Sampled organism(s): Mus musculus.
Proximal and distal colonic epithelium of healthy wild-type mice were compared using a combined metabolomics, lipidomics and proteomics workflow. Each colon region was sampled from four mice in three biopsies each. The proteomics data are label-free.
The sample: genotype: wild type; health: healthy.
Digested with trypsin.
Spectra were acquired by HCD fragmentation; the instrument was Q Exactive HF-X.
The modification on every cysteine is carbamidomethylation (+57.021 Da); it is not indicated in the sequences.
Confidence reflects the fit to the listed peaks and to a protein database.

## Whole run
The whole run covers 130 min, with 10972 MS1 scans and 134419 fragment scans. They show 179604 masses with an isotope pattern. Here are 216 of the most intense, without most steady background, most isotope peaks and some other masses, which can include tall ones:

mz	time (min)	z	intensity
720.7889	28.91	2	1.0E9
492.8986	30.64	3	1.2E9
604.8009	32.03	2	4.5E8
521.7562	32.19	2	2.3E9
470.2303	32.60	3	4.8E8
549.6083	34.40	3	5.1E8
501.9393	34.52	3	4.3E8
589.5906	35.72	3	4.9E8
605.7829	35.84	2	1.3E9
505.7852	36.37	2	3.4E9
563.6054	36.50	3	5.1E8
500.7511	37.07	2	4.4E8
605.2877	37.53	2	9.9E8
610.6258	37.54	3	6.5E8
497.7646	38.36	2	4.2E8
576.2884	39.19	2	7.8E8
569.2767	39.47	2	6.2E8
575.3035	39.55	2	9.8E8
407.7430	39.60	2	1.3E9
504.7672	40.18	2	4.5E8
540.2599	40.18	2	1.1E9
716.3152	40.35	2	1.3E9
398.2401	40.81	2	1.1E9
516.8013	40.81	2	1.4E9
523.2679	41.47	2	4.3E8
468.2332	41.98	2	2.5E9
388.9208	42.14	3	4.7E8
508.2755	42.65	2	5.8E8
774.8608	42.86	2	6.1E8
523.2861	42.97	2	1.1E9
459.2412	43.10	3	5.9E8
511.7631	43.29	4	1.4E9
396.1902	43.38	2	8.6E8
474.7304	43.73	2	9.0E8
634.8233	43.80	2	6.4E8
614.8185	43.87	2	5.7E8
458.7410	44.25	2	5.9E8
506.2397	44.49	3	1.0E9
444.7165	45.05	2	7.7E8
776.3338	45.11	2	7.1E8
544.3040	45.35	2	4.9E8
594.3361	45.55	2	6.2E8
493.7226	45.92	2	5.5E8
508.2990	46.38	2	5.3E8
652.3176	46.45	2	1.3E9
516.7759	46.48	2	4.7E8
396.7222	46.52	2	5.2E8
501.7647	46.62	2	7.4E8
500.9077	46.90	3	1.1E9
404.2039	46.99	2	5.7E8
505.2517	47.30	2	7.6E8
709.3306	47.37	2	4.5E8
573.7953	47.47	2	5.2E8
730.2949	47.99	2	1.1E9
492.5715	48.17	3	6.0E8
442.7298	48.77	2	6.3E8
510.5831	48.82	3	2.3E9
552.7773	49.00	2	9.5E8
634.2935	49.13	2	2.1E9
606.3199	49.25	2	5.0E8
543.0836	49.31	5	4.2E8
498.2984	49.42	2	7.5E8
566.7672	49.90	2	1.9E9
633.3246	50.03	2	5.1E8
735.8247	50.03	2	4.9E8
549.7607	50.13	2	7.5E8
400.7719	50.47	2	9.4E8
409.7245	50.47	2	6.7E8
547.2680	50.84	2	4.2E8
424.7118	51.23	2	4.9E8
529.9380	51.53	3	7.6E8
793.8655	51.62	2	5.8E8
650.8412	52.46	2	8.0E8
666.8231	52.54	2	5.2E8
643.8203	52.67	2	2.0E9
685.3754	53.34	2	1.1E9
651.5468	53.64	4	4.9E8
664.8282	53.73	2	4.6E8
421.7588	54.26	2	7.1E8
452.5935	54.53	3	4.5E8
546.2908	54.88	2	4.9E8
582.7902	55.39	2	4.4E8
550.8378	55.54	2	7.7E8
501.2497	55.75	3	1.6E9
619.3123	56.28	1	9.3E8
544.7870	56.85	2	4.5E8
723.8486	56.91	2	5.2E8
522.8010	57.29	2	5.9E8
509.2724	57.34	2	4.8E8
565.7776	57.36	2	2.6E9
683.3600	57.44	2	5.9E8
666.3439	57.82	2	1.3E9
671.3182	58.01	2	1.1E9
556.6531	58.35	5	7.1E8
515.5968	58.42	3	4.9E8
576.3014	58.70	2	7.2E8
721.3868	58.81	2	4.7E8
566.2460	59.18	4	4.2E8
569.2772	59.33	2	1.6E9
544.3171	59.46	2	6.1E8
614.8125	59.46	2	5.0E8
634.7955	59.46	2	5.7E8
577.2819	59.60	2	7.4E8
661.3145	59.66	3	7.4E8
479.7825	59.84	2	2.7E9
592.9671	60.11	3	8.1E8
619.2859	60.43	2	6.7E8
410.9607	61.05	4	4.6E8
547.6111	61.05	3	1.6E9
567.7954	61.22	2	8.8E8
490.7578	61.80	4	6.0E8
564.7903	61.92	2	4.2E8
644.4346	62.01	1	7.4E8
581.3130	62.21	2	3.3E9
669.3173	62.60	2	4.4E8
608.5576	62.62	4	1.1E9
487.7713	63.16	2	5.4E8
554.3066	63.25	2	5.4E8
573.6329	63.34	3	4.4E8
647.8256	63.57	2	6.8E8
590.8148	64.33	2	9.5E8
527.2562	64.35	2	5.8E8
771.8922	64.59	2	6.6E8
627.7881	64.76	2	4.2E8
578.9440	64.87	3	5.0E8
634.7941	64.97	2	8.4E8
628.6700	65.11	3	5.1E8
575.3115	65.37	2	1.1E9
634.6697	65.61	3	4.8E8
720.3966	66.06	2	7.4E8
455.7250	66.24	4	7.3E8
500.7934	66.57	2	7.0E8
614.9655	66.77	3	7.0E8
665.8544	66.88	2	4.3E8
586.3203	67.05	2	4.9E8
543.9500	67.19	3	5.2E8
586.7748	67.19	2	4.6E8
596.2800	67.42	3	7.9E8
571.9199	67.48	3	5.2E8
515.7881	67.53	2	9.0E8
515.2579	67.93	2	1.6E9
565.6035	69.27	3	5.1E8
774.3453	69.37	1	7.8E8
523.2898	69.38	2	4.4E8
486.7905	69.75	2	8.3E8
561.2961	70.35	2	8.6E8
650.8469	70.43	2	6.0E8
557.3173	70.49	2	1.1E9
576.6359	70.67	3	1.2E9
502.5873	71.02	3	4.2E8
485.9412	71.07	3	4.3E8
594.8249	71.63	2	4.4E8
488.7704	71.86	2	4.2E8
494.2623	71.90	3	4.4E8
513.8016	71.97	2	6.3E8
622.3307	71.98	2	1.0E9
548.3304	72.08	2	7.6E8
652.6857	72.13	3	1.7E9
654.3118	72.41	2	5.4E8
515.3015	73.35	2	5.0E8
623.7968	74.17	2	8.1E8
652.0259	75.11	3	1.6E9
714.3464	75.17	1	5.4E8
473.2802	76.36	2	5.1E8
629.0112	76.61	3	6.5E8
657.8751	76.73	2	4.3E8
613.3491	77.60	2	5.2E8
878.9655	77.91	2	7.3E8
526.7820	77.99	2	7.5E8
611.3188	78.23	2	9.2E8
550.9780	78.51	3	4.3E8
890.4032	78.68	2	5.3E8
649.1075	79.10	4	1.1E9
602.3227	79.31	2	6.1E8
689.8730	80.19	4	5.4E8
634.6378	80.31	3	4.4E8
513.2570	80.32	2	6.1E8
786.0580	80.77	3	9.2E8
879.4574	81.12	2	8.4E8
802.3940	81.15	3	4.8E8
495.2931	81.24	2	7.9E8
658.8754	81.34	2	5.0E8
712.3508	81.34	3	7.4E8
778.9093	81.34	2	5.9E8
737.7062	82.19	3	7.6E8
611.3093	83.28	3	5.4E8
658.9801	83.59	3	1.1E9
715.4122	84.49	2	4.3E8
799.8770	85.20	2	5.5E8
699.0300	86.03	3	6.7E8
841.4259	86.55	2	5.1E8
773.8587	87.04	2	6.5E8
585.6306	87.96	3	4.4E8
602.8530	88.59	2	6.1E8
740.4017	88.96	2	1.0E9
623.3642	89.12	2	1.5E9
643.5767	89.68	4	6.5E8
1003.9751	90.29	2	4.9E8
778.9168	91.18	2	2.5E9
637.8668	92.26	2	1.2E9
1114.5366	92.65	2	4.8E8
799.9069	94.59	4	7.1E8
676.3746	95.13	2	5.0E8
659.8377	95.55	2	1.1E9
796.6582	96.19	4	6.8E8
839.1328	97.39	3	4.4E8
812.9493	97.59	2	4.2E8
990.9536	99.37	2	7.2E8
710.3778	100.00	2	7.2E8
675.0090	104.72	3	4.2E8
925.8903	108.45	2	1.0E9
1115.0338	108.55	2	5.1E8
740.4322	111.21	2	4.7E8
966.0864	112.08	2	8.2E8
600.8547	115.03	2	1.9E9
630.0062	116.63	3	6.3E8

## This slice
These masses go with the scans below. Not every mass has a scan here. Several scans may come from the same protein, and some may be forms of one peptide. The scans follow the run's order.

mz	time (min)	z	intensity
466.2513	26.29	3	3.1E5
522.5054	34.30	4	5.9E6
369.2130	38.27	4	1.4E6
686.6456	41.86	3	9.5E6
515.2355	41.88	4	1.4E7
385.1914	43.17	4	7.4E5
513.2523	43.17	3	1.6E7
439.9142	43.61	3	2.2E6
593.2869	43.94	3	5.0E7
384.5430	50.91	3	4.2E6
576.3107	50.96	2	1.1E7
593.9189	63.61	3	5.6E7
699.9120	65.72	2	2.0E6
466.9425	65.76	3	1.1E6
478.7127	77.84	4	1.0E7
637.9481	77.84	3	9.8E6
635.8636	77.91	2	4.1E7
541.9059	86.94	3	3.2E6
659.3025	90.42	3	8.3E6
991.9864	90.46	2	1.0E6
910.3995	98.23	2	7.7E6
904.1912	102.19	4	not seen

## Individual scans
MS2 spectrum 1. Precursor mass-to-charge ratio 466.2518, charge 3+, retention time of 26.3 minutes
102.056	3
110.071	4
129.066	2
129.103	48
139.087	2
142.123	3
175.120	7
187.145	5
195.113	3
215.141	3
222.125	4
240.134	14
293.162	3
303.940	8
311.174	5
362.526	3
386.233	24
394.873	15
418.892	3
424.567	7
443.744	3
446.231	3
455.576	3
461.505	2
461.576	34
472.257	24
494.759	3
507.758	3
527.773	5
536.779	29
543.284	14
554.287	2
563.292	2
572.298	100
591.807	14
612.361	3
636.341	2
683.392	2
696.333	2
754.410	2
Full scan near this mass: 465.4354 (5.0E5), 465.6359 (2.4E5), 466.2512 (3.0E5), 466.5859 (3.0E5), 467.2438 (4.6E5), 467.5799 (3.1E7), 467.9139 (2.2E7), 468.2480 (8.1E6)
Fragment ions:
175.120 → y1
507.758 → y8²⁺
543.284 → y9²⁺
362.526 → y9³⁺
591.807 → y10²⁺
394.873 → y10³⁺
215.141 → b2
554.287 → y4-NH3
187.145 → a2
102.056 → imm. E
110.071 → imm. H
Possible sequences:
  LTPADKAEHMKR - 65%
Source protein: Lipid droplet-regulating VLDL assembly factor AUP1 (Aup1, P70295), if the peptide is right

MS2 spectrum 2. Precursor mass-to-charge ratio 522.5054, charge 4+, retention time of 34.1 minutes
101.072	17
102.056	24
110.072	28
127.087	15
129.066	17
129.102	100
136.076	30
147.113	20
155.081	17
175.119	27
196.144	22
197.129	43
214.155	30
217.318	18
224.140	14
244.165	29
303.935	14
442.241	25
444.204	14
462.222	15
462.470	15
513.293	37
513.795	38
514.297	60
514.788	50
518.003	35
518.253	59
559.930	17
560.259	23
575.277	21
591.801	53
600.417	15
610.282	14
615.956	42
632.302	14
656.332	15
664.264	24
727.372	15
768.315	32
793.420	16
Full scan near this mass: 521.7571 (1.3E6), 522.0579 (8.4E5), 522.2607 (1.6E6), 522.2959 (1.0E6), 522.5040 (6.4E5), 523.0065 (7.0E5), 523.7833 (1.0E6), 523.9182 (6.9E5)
Fragment ions:
147.113 → y1
244.165 → y2
591.801 → y10²⁺
559.930 → y14³⁺
615.956 → y16³⁺
462.222 → y16⁴⁺
129.102 → y1-H2O
224.140 → b2-H2O
444.204 → b8-H2O²⁺
101.072 → a1
214.155 → a2
518.003 → precursor-H2O⁴⁺
518.253 → precursor-NH3⁴⁺
610.282 → internal-PSKCH
664.264 → internal-PAHDQD
102.056 → imm. E
110.072 → imm. H
462.470 → y16⁴⁺ iso1
Possible sequences:
  QLPAHDQDPSKCHELSPK - 90%
Source protein: Testin (Tes, Q921W7)

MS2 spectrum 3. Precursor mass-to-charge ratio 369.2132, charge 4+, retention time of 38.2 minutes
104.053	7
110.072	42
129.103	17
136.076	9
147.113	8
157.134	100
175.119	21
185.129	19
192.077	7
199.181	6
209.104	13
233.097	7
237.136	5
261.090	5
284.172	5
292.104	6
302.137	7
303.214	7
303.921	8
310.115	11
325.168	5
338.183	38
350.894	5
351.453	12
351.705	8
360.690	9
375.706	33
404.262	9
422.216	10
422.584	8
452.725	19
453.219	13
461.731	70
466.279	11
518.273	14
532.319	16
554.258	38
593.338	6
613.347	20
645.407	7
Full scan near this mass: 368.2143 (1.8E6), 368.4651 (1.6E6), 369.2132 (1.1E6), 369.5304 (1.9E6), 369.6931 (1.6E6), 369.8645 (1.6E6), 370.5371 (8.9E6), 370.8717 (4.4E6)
Fragment ions:
175.119 → y1
303.214 → y2
404.262 → y3
532.319 → y5
645.407 → y6
422.584 → y12³⁺
351.453 → y13⁴⁺
209.104 → b2
302.137 → b6²⁺
110.072 → imm. H
351.705 → y13⁴⁺ iso1
Possible sequences:
  AHAGEHLLLGATKR - 99%
Source protein: Hepatocyte nuclear factor 4-alpha (Hnf4a, P49698) (or a close relative)

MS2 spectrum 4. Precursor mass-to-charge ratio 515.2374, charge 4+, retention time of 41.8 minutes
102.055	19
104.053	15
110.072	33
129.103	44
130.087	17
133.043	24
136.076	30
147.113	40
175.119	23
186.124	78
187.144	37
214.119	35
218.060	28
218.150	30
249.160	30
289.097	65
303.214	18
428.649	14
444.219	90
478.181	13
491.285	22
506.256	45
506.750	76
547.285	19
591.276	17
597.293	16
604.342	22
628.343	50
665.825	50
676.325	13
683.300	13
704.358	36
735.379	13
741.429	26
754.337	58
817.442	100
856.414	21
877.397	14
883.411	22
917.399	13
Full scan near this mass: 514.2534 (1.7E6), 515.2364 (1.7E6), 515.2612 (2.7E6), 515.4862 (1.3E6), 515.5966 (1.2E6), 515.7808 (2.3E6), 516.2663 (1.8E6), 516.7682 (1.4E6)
Fragment ions:
147.113 → y1
303.214 → y2
547.285 → y4
676.325 → y5
877.397 → y7
218.060 → b2
428.649 → b7²⁺
478.181 → b8²⁺
129.103 → y1-H2O
130.087 → y1-NH3
133.043 → a1
102.055 → imm. E
110.072 → imm. H
Possible sequences:
  CGQEEHDVLLSNEEDRK - 99%
Source protein: Testin (Tes, Q921W7)

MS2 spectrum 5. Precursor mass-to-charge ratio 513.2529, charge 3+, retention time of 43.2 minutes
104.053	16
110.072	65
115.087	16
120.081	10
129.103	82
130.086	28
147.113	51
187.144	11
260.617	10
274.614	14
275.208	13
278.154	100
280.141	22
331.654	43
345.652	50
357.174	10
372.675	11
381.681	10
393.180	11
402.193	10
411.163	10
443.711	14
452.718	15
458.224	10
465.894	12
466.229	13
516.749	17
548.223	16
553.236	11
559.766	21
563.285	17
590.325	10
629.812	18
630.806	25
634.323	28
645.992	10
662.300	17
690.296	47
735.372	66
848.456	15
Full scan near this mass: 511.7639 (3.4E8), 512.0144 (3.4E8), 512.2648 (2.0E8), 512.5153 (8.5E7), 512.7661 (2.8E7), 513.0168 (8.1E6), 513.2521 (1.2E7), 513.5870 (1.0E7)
Fragment ions:
147.113 → y1
278.154 → y2
393.180 → y3
563.285 → y5
634.323 → y6
735.372 → y7
848.456 → y8
629.812 → y12²⁺
465.894 → y13³⁺
280.141 → b3
553.236 → b6
690.296 → b7
345.652 → b7²⁺
402.193 → b8²⁺
452.718 → b9²⁺
516.749 → b11²⁺
630.806 → b13²⁺
129.103 → y1-H2O
130.086 → y1-NH3
443.711 → b9-H2O²⁺
115.087 → a2
662.300 → a7
411.163 → internal-HSEG
104.053 → imm. M
110.072 → imm. H
466.229 → y13³⁺ iso1
Possible sequences:
  AAHSEGHITAGLDMK - 99%
Source protein: T-complex protein 1 subunit beta (Cct2, P80314)

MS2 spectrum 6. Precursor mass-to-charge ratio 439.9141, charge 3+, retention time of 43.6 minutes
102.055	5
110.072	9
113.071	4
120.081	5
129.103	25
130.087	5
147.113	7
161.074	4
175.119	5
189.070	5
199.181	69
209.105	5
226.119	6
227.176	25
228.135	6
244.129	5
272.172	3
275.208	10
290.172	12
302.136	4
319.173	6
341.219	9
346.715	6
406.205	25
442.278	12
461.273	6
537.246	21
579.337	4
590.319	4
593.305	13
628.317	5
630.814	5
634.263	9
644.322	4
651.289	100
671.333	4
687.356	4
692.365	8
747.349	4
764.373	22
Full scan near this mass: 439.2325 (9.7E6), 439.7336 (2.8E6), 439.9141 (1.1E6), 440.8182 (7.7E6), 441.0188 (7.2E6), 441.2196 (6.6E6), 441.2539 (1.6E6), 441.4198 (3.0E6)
Relative to scan 3, the neutral mass is about 156.10 Da lighter. The peaks in common include scan 3's b2 and b6²⁺. Moved by the same mass: scan 3's y2 to 147.113 (y1 here).
Fragment ions:
147.113 → y1
209.105 → b2
302.136 → b6²⁺
129.103 → y1-H2O
130.087 → y1-NH3
102.055 → imm. E
110.072 → imm. H
Possible sequences:
  AHAGEHLLLGATK - 90%
Source protein: Hepatocyte nuclear factor 4-alpha (Hnf4a, P49698) (or a close relative)

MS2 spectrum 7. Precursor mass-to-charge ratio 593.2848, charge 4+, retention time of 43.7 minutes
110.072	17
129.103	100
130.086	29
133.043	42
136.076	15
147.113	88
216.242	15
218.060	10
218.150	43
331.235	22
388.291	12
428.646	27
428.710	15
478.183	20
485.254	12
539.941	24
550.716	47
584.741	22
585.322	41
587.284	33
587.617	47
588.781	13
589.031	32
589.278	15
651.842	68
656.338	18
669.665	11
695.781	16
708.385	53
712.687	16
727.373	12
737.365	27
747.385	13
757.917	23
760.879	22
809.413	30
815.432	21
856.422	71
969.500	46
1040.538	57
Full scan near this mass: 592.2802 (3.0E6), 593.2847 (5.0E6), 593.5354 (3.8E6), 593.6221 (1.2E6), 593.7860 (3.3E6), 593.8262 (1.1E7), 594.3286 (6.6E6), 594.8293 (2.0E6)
Against scan 4, this peptide measures about 312.19 Da heavier. The peaks in common include scan 4's b2, b7²⁺ and b8²⁺.
Fragment ions:
651.842 → y11²⁺
708.385 → y12²⁺
757.917 → y13²⁺
815.432 → y14²⁺
737.365 → y19³⁺
218.060 → b2
428.646 → b7²⁺
478.183 → b8²⁺
133.043 → a1
588.781 → precursor-H2O⁴⁺
589.031 → precursor-NH3⁴⁺
110.072 → imm. H
589.278 → precursor-NH3⁴⁺ iso1
Possible sequences:
  CGQEEHDVLLSNEEDRKVGR - 90%
Source protein: Testin (Tes, Q921W7)
Further peaks fit a co-eluting peptide: RQELEAELAK, 2+, precursor 593.83. Ions: y1 147.113, y2 218.150, y3 331.235, b5 656.338, b6 727.373, b7 856.422, b8 969.500, b9 1040.538

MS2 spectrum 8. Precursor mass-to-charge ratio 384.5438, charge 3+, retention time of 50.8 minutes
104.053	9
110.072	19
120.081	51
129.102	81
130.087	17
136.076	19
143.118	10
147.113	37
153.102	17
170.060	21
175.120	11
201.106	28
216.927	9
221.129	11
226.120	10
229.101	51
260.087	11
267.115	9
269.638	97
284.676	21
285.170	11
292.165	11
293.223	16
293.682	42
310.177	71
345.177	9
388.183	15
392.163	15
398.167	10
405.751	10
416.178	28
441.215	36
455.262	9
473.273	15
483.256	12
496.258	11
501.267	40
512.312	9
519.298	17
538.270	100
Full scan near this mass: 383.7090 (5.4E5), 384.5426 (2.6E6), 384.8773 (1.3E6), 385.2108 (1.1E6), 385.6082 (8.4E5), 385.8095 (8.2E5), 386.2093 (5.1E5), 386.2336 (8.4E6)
Fragment ions:
147.113 → y1
310.177 → y2
441.215 → y3
538.270 → y4
269.638 → y4²⁺
501.267 → b5
129.102 → y1-H2O
130.087 → y1-NH3
292.165 → y2-H2O
483.256 → b5-H2O
473.273 → a5
201.106 → internal-PM-CO
229.101 → internal-PM
260.087 → internal-SDG
388.183 → internal-KSDG
392.163 → internal-PMY
104.053 → imm. M
136.076 → imm. Y
Possible sequences:
  LKSDGIPMYK - 99%
Source protein: Testin (Tes, Q921W7)

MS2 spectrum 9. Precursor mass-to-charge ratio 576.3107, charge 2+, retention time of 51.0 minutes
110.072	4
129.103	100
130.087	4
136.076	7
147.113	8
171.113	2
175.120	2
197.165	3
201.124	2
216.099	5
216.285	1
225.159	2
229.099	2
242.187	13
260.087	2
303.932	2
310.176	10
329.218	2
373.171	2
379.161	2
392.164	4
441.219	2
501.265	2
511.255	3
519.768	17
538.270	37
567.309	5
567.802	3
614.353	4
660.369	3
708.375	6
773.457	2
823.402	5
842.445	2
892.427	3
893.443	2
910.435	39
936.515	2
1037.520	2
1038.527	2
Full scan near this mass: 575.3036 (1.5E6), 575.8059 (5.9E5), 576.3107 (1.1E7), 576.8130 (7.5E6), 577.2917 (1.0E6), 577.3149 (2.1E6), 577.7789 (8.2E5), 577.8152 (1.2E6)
Same neutral mass as scan 8, at another charge and at about the same time. The peaks in common include scan 8's b5, y1, y2, y3 and y4.
Fragment ions:
147.113 → y1
310.176 → y2
441.219 → y3
538.270 → y4
708.375 → y6
823.402 → y7
910.435 → y8
1038.527 → y9
519.768 → y9²⁺
242.187 → b2
329.218 → b3
501.265 → b5
614.353 → b6
842.445 → b8
129.103 → y1-H2O
130.087 → y1-NH3
892.427 → y8-H2O
511.255 → y9-NH3²⁺
225.159 → b2-NH3
567.309 → precursor-H2O²⁺
567.802 → precursor-NH3²⁺
171.113 → internal-GI
229.099 → internal-PM
260.087 → internal-SDG
373.171 → internal-SDGI
392.164 → internal-PMY
136.076 → imm. Y
Possible sequences:
  LKSDGIPMYK - 99%
Source protein: Testin (Tes, Q921W7)

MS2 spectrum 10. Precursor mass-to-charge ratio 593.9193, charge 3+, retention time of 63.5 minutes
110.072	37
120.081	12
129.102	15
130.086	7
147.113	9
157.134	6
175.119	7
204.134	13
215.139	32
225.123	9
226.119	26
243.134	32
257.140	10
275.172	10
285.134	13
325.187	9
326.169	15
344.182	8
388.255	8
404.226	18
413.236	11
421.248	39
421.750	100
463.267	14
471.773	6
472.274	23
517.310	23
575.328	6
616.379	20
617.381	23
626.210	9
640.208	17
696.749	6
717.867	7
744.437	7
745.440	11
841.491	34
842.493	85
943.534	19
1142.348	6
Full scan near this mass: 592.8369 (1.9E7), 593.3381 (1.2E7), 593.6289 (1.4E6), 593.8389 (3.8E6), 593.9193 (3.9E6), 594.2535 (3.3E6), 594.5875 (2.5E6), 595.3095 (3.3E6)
Fragment ions:
147.113 → y1
204.134 → y2
275.172 → y3
388.255 → y4
285.134 → b2
1142.348 → b8
640.208 → b9²⁺
696.749 → b10²⁺
129.102 → y1-H2O
130.086 → y1-NH3
257.140 → a2
110.072 → imm. H
120.081 → imm. F
Possible sequences:
  HFCCFDCDHILAGK - 99%
Source protein: Testin (Tes, Q921W7)
Further peaks fit a co-eluting peptide: ELTPQVISAAR, 2+, precursor 592.84. Ions: y1 175.119, b2 243.134, b3 344.182, y4 404.226, y5 517.310, y6 616.379, y7 744.437, y8 841.491

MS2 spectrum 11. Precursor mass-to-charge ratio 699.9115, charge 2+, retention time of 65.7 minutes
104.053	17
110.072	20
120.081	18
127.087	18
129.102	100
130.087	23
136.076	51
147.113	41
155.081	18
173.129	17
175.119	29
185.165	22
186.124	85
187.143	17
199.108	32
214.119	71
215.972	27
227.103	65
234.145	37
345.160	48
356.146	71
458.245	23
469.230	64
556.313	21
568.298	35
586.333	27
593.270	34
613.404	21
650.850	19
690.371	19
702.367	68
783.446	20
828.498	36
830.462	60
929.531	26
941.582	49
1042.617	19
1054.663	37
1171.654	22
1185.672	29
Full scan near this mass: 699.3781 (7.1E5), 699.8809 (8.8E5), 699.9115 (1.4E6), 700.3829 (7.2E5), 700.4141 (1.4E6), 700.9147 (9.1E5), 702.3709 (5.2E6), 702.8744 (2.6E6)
Fragment ions:
147.113 → y1
613.404 → y6
828.498 → y8
941.582 → y9
1054.663 → y10
214.119 → b2
345.160 → b3
458.245 → b4
129.102 → y1-H2O
130.087 → y1-NH3
186.124 → a2
104.053 → imm. M
Possible sequences:
  NVMILTNPVAAKK - 99%
Source protein: Testin (Tes, Q921W7)

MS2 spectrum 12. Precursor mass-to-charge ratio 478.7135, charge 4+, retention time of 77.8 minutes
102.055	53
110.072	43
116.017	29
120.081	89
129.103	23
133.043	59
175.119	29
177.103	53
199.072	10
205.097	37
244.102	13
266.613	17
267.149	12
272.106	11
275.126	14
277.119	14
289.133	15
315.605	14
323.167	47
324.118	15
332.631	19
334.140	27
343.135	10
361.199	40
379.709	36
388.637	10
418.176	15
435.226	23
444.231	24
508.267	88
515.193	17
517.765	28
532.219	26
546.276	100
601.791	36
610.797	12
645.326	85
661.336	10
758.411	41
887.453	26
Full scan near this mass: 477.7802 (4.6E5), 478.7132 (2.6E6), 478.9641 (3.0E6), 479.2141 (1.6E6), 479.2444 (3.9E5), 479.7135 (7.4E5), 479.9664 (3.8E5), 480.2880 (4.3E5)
Fragment ions:
175.119 → y1
361.199 → y2
508.267 → y3
645.326 → y4
323.167 → y4²⁺
758.411 → y5
379.709 → y5²⁺
887.453 → y6
444.231 → y6²⁺
517.765 → y7²⁺
546.276 → y8²⁺
610.797 → y9²⁺
289.133 → b2
418.176 → b3
532.219 → b4
266.613 → b4²⁺
435.226 → y6-H2O²⁺
601.791 → y9-H2O²⁺
272.106 → b2-NH3
515.193 → b4-NH3
133.043 → a1
177.103 → internal-GF-CO
205.097 → internal-GF
277.119 → internal-FE
334.140 → internal-EGF
102.055 → imm. E
110.072 → imm. H
120.081 → imm. F
Possible sequences:
  CKENCEGFELHFWR - 99%
Source protein: Testin (Tes, Q921W7)

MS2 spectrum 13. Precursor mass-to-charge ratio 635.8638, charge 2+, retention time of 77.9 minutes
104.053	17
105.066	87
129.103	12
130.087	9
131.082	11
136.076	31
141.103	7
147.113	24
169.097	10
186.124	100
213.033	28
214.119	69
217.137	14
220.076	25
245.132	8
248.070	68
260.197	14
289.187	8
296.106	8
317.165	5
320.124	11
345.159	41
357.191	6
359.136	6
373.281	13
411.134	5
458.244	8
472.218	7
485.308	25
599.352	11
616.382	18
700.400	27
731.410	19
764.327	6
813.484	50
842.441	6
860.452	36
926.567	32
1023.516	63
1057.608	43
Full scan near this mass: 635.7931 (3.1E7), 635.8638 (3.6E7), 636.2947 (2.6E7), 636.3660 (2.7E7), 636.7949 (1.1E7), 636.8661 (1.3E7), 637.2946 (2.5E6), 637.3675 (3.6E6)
Against scan 11, the neutral mass is about 128.10 Da lighter. Shared peaks include that scan's b2, b3, b4 and y1. Moved by the same mass: that scan's y6 to 485.308 (y5 here), y8 to 700.400 (y7 here), y9 to 813.484 (y8 here), y10 to 926.567 (y9 here).
Fragment ions:
147.113 → y1
289.187 → y3
485.308 → y5
599.352 → y6
700.400 → y7
813.484 → y8
926.567 → y9
1057.608 → y10
214.119 → b2
345.159 → b3
458.244 → b4
129.103 → y1-H2O
130.087 → y1-NH3
186.124 → a2
317.165 → a3
217.137 → internal-MI-CO
245.132 → internal-MI
104.053 → imm. M
Possible sequences:
  NVMILTNPVAAK - 99%
Source protein: Testin (Tes, Q921W7)
Further peaks fit a co-eluting peptide: SCYEDGWLIK, 2+, precursor 635.79. Ions: b2 248.070, y2 260.197, y3 373.281, b3 411.134, y5 616.382, y6 731.410, y7 860.452, y8 1023.516

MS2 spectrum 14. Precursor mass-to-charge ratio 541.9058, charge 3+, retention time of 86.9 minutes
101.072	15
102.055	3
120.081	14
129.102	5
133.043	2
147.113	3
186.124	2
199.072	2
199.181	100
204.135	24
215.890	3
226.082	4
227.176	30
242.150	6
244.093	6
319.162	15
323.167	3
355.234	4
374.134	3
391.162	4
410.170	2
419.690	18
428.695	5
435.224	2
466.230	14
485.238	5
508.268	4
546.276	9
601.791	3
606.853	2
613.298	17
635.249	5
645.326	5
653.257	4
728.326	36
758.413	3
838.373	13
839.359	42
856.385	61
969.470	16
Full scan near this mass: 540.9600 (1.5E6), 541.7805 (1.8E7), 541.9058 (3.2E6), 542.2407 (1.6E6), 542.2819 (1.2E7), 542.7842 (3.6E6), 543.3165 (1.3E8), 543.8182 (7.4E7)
Relative to scan 12, this peptide measures about 288.13 Da lighter. The peaks in common include that scan's y3, y4, y4²⁺, y5 and y8²⁺. Shifted by that mass: that scan's b4 to 244.093 (b2 here).
Fragment ions:
508.268 → y3
645.326 → y4
323.167 → y4²⁺
758.413 → y5
546.276 → y8²⁺
244.093 → b2
435.224 → y6-H2O²⁺
601.791 → y9-H2O²⁺
226.082 → b2-H2O
102.055 → a1
120.081 → imm. F
133.043 → imm. C(cam)
Possible sequences:
  ENCEGFELHFWR - 90%
Source protein: Testin (Tes, Q921W7)

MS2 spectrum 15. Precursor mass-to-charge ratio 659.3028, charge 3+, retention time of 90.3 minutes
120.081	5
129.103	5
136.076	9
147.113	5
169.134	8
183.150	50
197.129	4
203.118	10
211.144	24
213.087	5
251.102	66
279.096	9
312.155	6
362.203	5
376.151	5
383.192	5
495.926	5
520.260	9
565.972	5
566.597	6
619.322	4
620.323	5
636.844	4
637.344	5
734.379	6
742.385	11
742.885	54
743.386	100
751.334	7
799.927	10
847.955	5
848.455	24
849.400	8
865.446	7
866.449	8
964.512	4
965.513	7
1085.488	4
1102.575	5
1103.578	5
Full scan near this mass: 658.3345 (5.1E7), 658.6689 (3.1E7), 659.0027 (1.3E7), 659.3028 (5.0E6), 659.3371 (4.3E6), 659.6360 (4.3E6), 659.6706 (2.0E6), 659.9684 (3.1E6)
Fragment ions:
1085.488 → y8
751.334 → y12²⁺
849.400 → y14²⁺
566.597 → y14³⁺
120.081 → imm. F
Possible sequences:
  FMPVEGMVFCSVECKR - 60%
Source protein: Testin (Tes, Q921W7), if the peptide is right
Further peaks fit a co-eluting peptide: DYPLPDVAHVTMLSASQK, 3+, precursor 658.00. Ions: y1 147.113, b2 279.096, y3 362.203, b3 376.151, y8 865.446, y9 964.512

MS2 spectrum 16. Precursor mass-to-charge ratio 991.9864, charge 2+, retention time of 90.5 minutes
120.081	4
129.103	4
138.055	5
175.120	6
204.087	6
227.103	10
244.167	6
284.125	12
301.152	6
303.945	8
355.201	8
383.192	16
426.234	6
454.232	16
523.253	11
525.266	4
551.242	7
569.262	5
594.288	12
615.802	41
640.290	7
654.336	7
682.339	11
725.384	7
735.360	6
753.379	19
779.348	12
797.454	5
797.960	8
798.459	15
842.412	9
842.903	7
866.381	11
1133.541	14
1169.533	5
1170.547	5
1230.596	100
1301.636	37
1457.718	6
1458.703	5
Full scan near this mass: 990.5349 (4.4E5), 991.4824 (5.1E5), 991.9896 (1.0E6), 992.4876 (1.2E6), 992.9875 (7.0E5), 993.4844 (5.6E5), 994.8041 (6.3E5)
Fragment ions:
175.120 → y1
779.348 → y6
866.381 → y7
1133.541 → y10
1230.596 → y11
615.802 → y11²⁺
1301.636 → y12
1457.718 → y14
842.412 → y16²⁺
682.339 → b7
753.379 → b8
735.360 → b8-H2O
725.384 → a8
227.103 → internal-PE
284.125 → internal-PEG
383.192 → internal-PEGV
454.232 → internal-PEGVA
120.081 → imm. F
Possible sequences:
  ADLPEGVAPPGLSPAEFCR - 90%
Source protein: Mitochondrial Rho GTPase 2 (Rhot2, Q8JZN7)

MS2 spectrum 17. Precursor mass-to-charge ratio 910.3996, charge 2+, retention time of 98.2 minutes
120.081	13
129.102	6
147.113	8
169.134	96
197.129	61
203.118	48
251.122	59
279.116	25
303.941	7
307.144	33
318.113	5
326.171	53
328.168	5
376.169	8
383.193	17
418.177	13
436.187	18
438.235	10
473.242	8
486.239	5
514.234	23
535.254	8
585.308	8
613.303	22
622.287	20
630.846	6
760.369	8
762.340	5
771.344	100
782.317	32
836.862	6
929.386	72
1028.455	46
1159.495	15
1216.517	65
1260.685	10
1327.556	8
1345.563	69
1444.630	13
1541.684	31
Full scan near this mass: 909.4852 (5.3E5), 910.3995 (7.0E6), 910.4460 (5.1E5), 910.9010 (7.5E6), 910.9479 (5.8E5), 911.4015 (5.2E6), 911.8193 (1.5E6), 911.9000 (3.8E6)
Fragment ions:
147.113 → y1
307.144 → y2
436.187 → y3
535.254 → y4
622.287 → y5
782.317 → y6
929.386 → y7
1028.455 → y8
1159.495 → y9
1216.517 → y10
1345.563 → y11
1444.630 → y12
1541.684 → y13
771.344 → y13²⁺
836.862 → y14²⁺
279.116 → b2
376.169 → b3
129.102 → y1-H2O
418.177 → y3-H2O
1327.556 → y11-H2O
762.340 → y13-H2O²⁺
251.122 → a2
169.134 → internal-PV-CO
197.129 → internal-PV
318.113 → internal-EGM
326.171 → internal-PVE
328.168 → internal-MPV
383.193 → internal-PVEG
514.234 → internal-PVEGM
613.303 → internal-PVEGMV
120.081 → imm. F
Possible sequences:
  FMPVEGMVFCSVECK - 99%
Source protein: Testin (Tes, Q921W7)

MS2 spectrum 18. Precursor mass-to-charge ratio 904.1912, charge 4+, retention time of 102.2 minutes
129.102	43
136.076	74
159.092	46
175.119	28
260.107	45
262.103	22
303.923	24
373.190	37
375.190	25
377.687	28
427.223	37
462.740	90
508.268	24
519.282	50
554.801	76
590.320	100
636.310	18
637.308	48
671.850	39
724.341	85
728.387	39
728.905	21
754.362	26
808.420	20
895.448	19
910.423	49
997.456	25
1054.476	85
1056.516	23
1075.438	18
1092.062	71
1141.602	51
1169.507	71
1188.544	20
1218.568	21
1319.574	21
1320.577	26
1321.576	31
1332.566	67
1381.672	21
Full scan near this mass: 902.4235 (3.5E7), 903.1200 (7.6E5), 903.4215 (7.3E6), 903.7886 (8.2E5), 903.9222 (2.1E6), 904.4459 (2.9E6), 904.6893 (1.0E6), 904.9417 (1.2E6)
Fragment ions:
175.119 → y1
508.268 → y3
637.308 → y4
724.341 → y5
910.423 → y6
997.456 → y7
1054.476 → y8
1169.507 → y9
1332.566 → y10
754.362 → b7
377.687 → b7²⁺
427.223 → b8²⁺
462.740 → b9²⁺
519.282 → b10²⁺
554.801 → b11²⁺
590.320 → b12²⁺
671.850 → b13²⁺
728.387 → b14²⁺
1092.062 → b21²⁺
1141.602 → b22²⁺
136.076 → imm. Y
159.092 → imm. W
Possible sequences:
  KGVTACHVALAAYLCGKPDVAVYDGSWSEWFR - 99%
Source protein: Thiosulfate sulfurtransferase (Tst, P52196)

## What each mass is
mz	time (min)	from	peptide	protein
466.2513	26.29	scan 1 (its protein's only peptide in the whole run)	LTPADKAEHMKR (uncertain)	Aup1, if the peptide is right (rests on one peptide)
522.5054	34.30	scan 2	QLPAHDQDPSKCHELSPK	Tes
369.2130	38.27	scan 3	AHAGEHLLLGATKR	Hnf4a (or a close relative)
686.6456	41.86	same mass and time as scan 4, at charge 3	CGQEEHDVLLSNEEDRK	Tes
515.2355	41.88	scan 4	CGQEEHDVLLSNEEDRK	Tes
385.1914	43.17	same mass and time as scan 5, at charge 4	AAHSEGHITAGLDMK	Cct2
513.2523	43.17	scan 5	AAHSEGHITAGLDMK	Cct2
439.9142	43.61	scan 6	AHAGEHLLLGATK	Hnf4a (or a close relative)
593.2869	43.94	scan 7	CGQEEHDVLLSNEEDRKVGR	Tes
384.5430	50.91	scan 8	LKSDGIPMYK	Tes
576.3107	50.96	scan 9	LKSDGIPMYK	Tes
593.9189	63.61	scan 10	HFCCFDCDHILAGK	Tes
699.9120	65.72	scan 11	NVMILTNPVAAKK	Tes
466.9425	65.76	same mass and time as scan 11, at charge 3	NVMILTNPVAAKK	Tes
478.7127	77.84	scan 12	CKENCEGFELHFWR	Tes
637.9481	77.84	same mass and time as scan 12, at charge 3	CKENCEGFELHFWR	Tes
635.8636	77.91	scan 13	NVMILTNPVAAK	Tes
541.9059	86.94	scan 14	ENCEGFELHFWR	Tes
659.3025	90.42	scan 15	FMPVEGMVFCSVECKR (uncertain)	Tes, if the peptide is right
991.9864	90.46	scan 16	ADLPEGVAPPGLSPAEFCR	Rhot2
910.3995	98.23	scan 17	FMPVEGMVFCSVECK	Tes
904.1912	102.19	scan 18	KGVTACHVALAAYLCGKPDVAVYDGSWSEWFR	Tst

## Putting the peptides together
- Scans 2, 4, 7, 8, 9, 10, 11, 12, 13, 14 and 17: 10 peptides of Testin (Tes, Q921W7). These scans cover residues 25-38, 46-65, 79-88, 90-102, 153-170, 323-336 and 401-415 of its 419 residues. Scan 15 may belong here too.
- Scans 3 and 6: 2 peptides of Hepatocyte nuclear factor 4-alpha (Hnf4a, P49698). These scans cover residues 222-235 of its 474 residues. Each could also come from a close relative.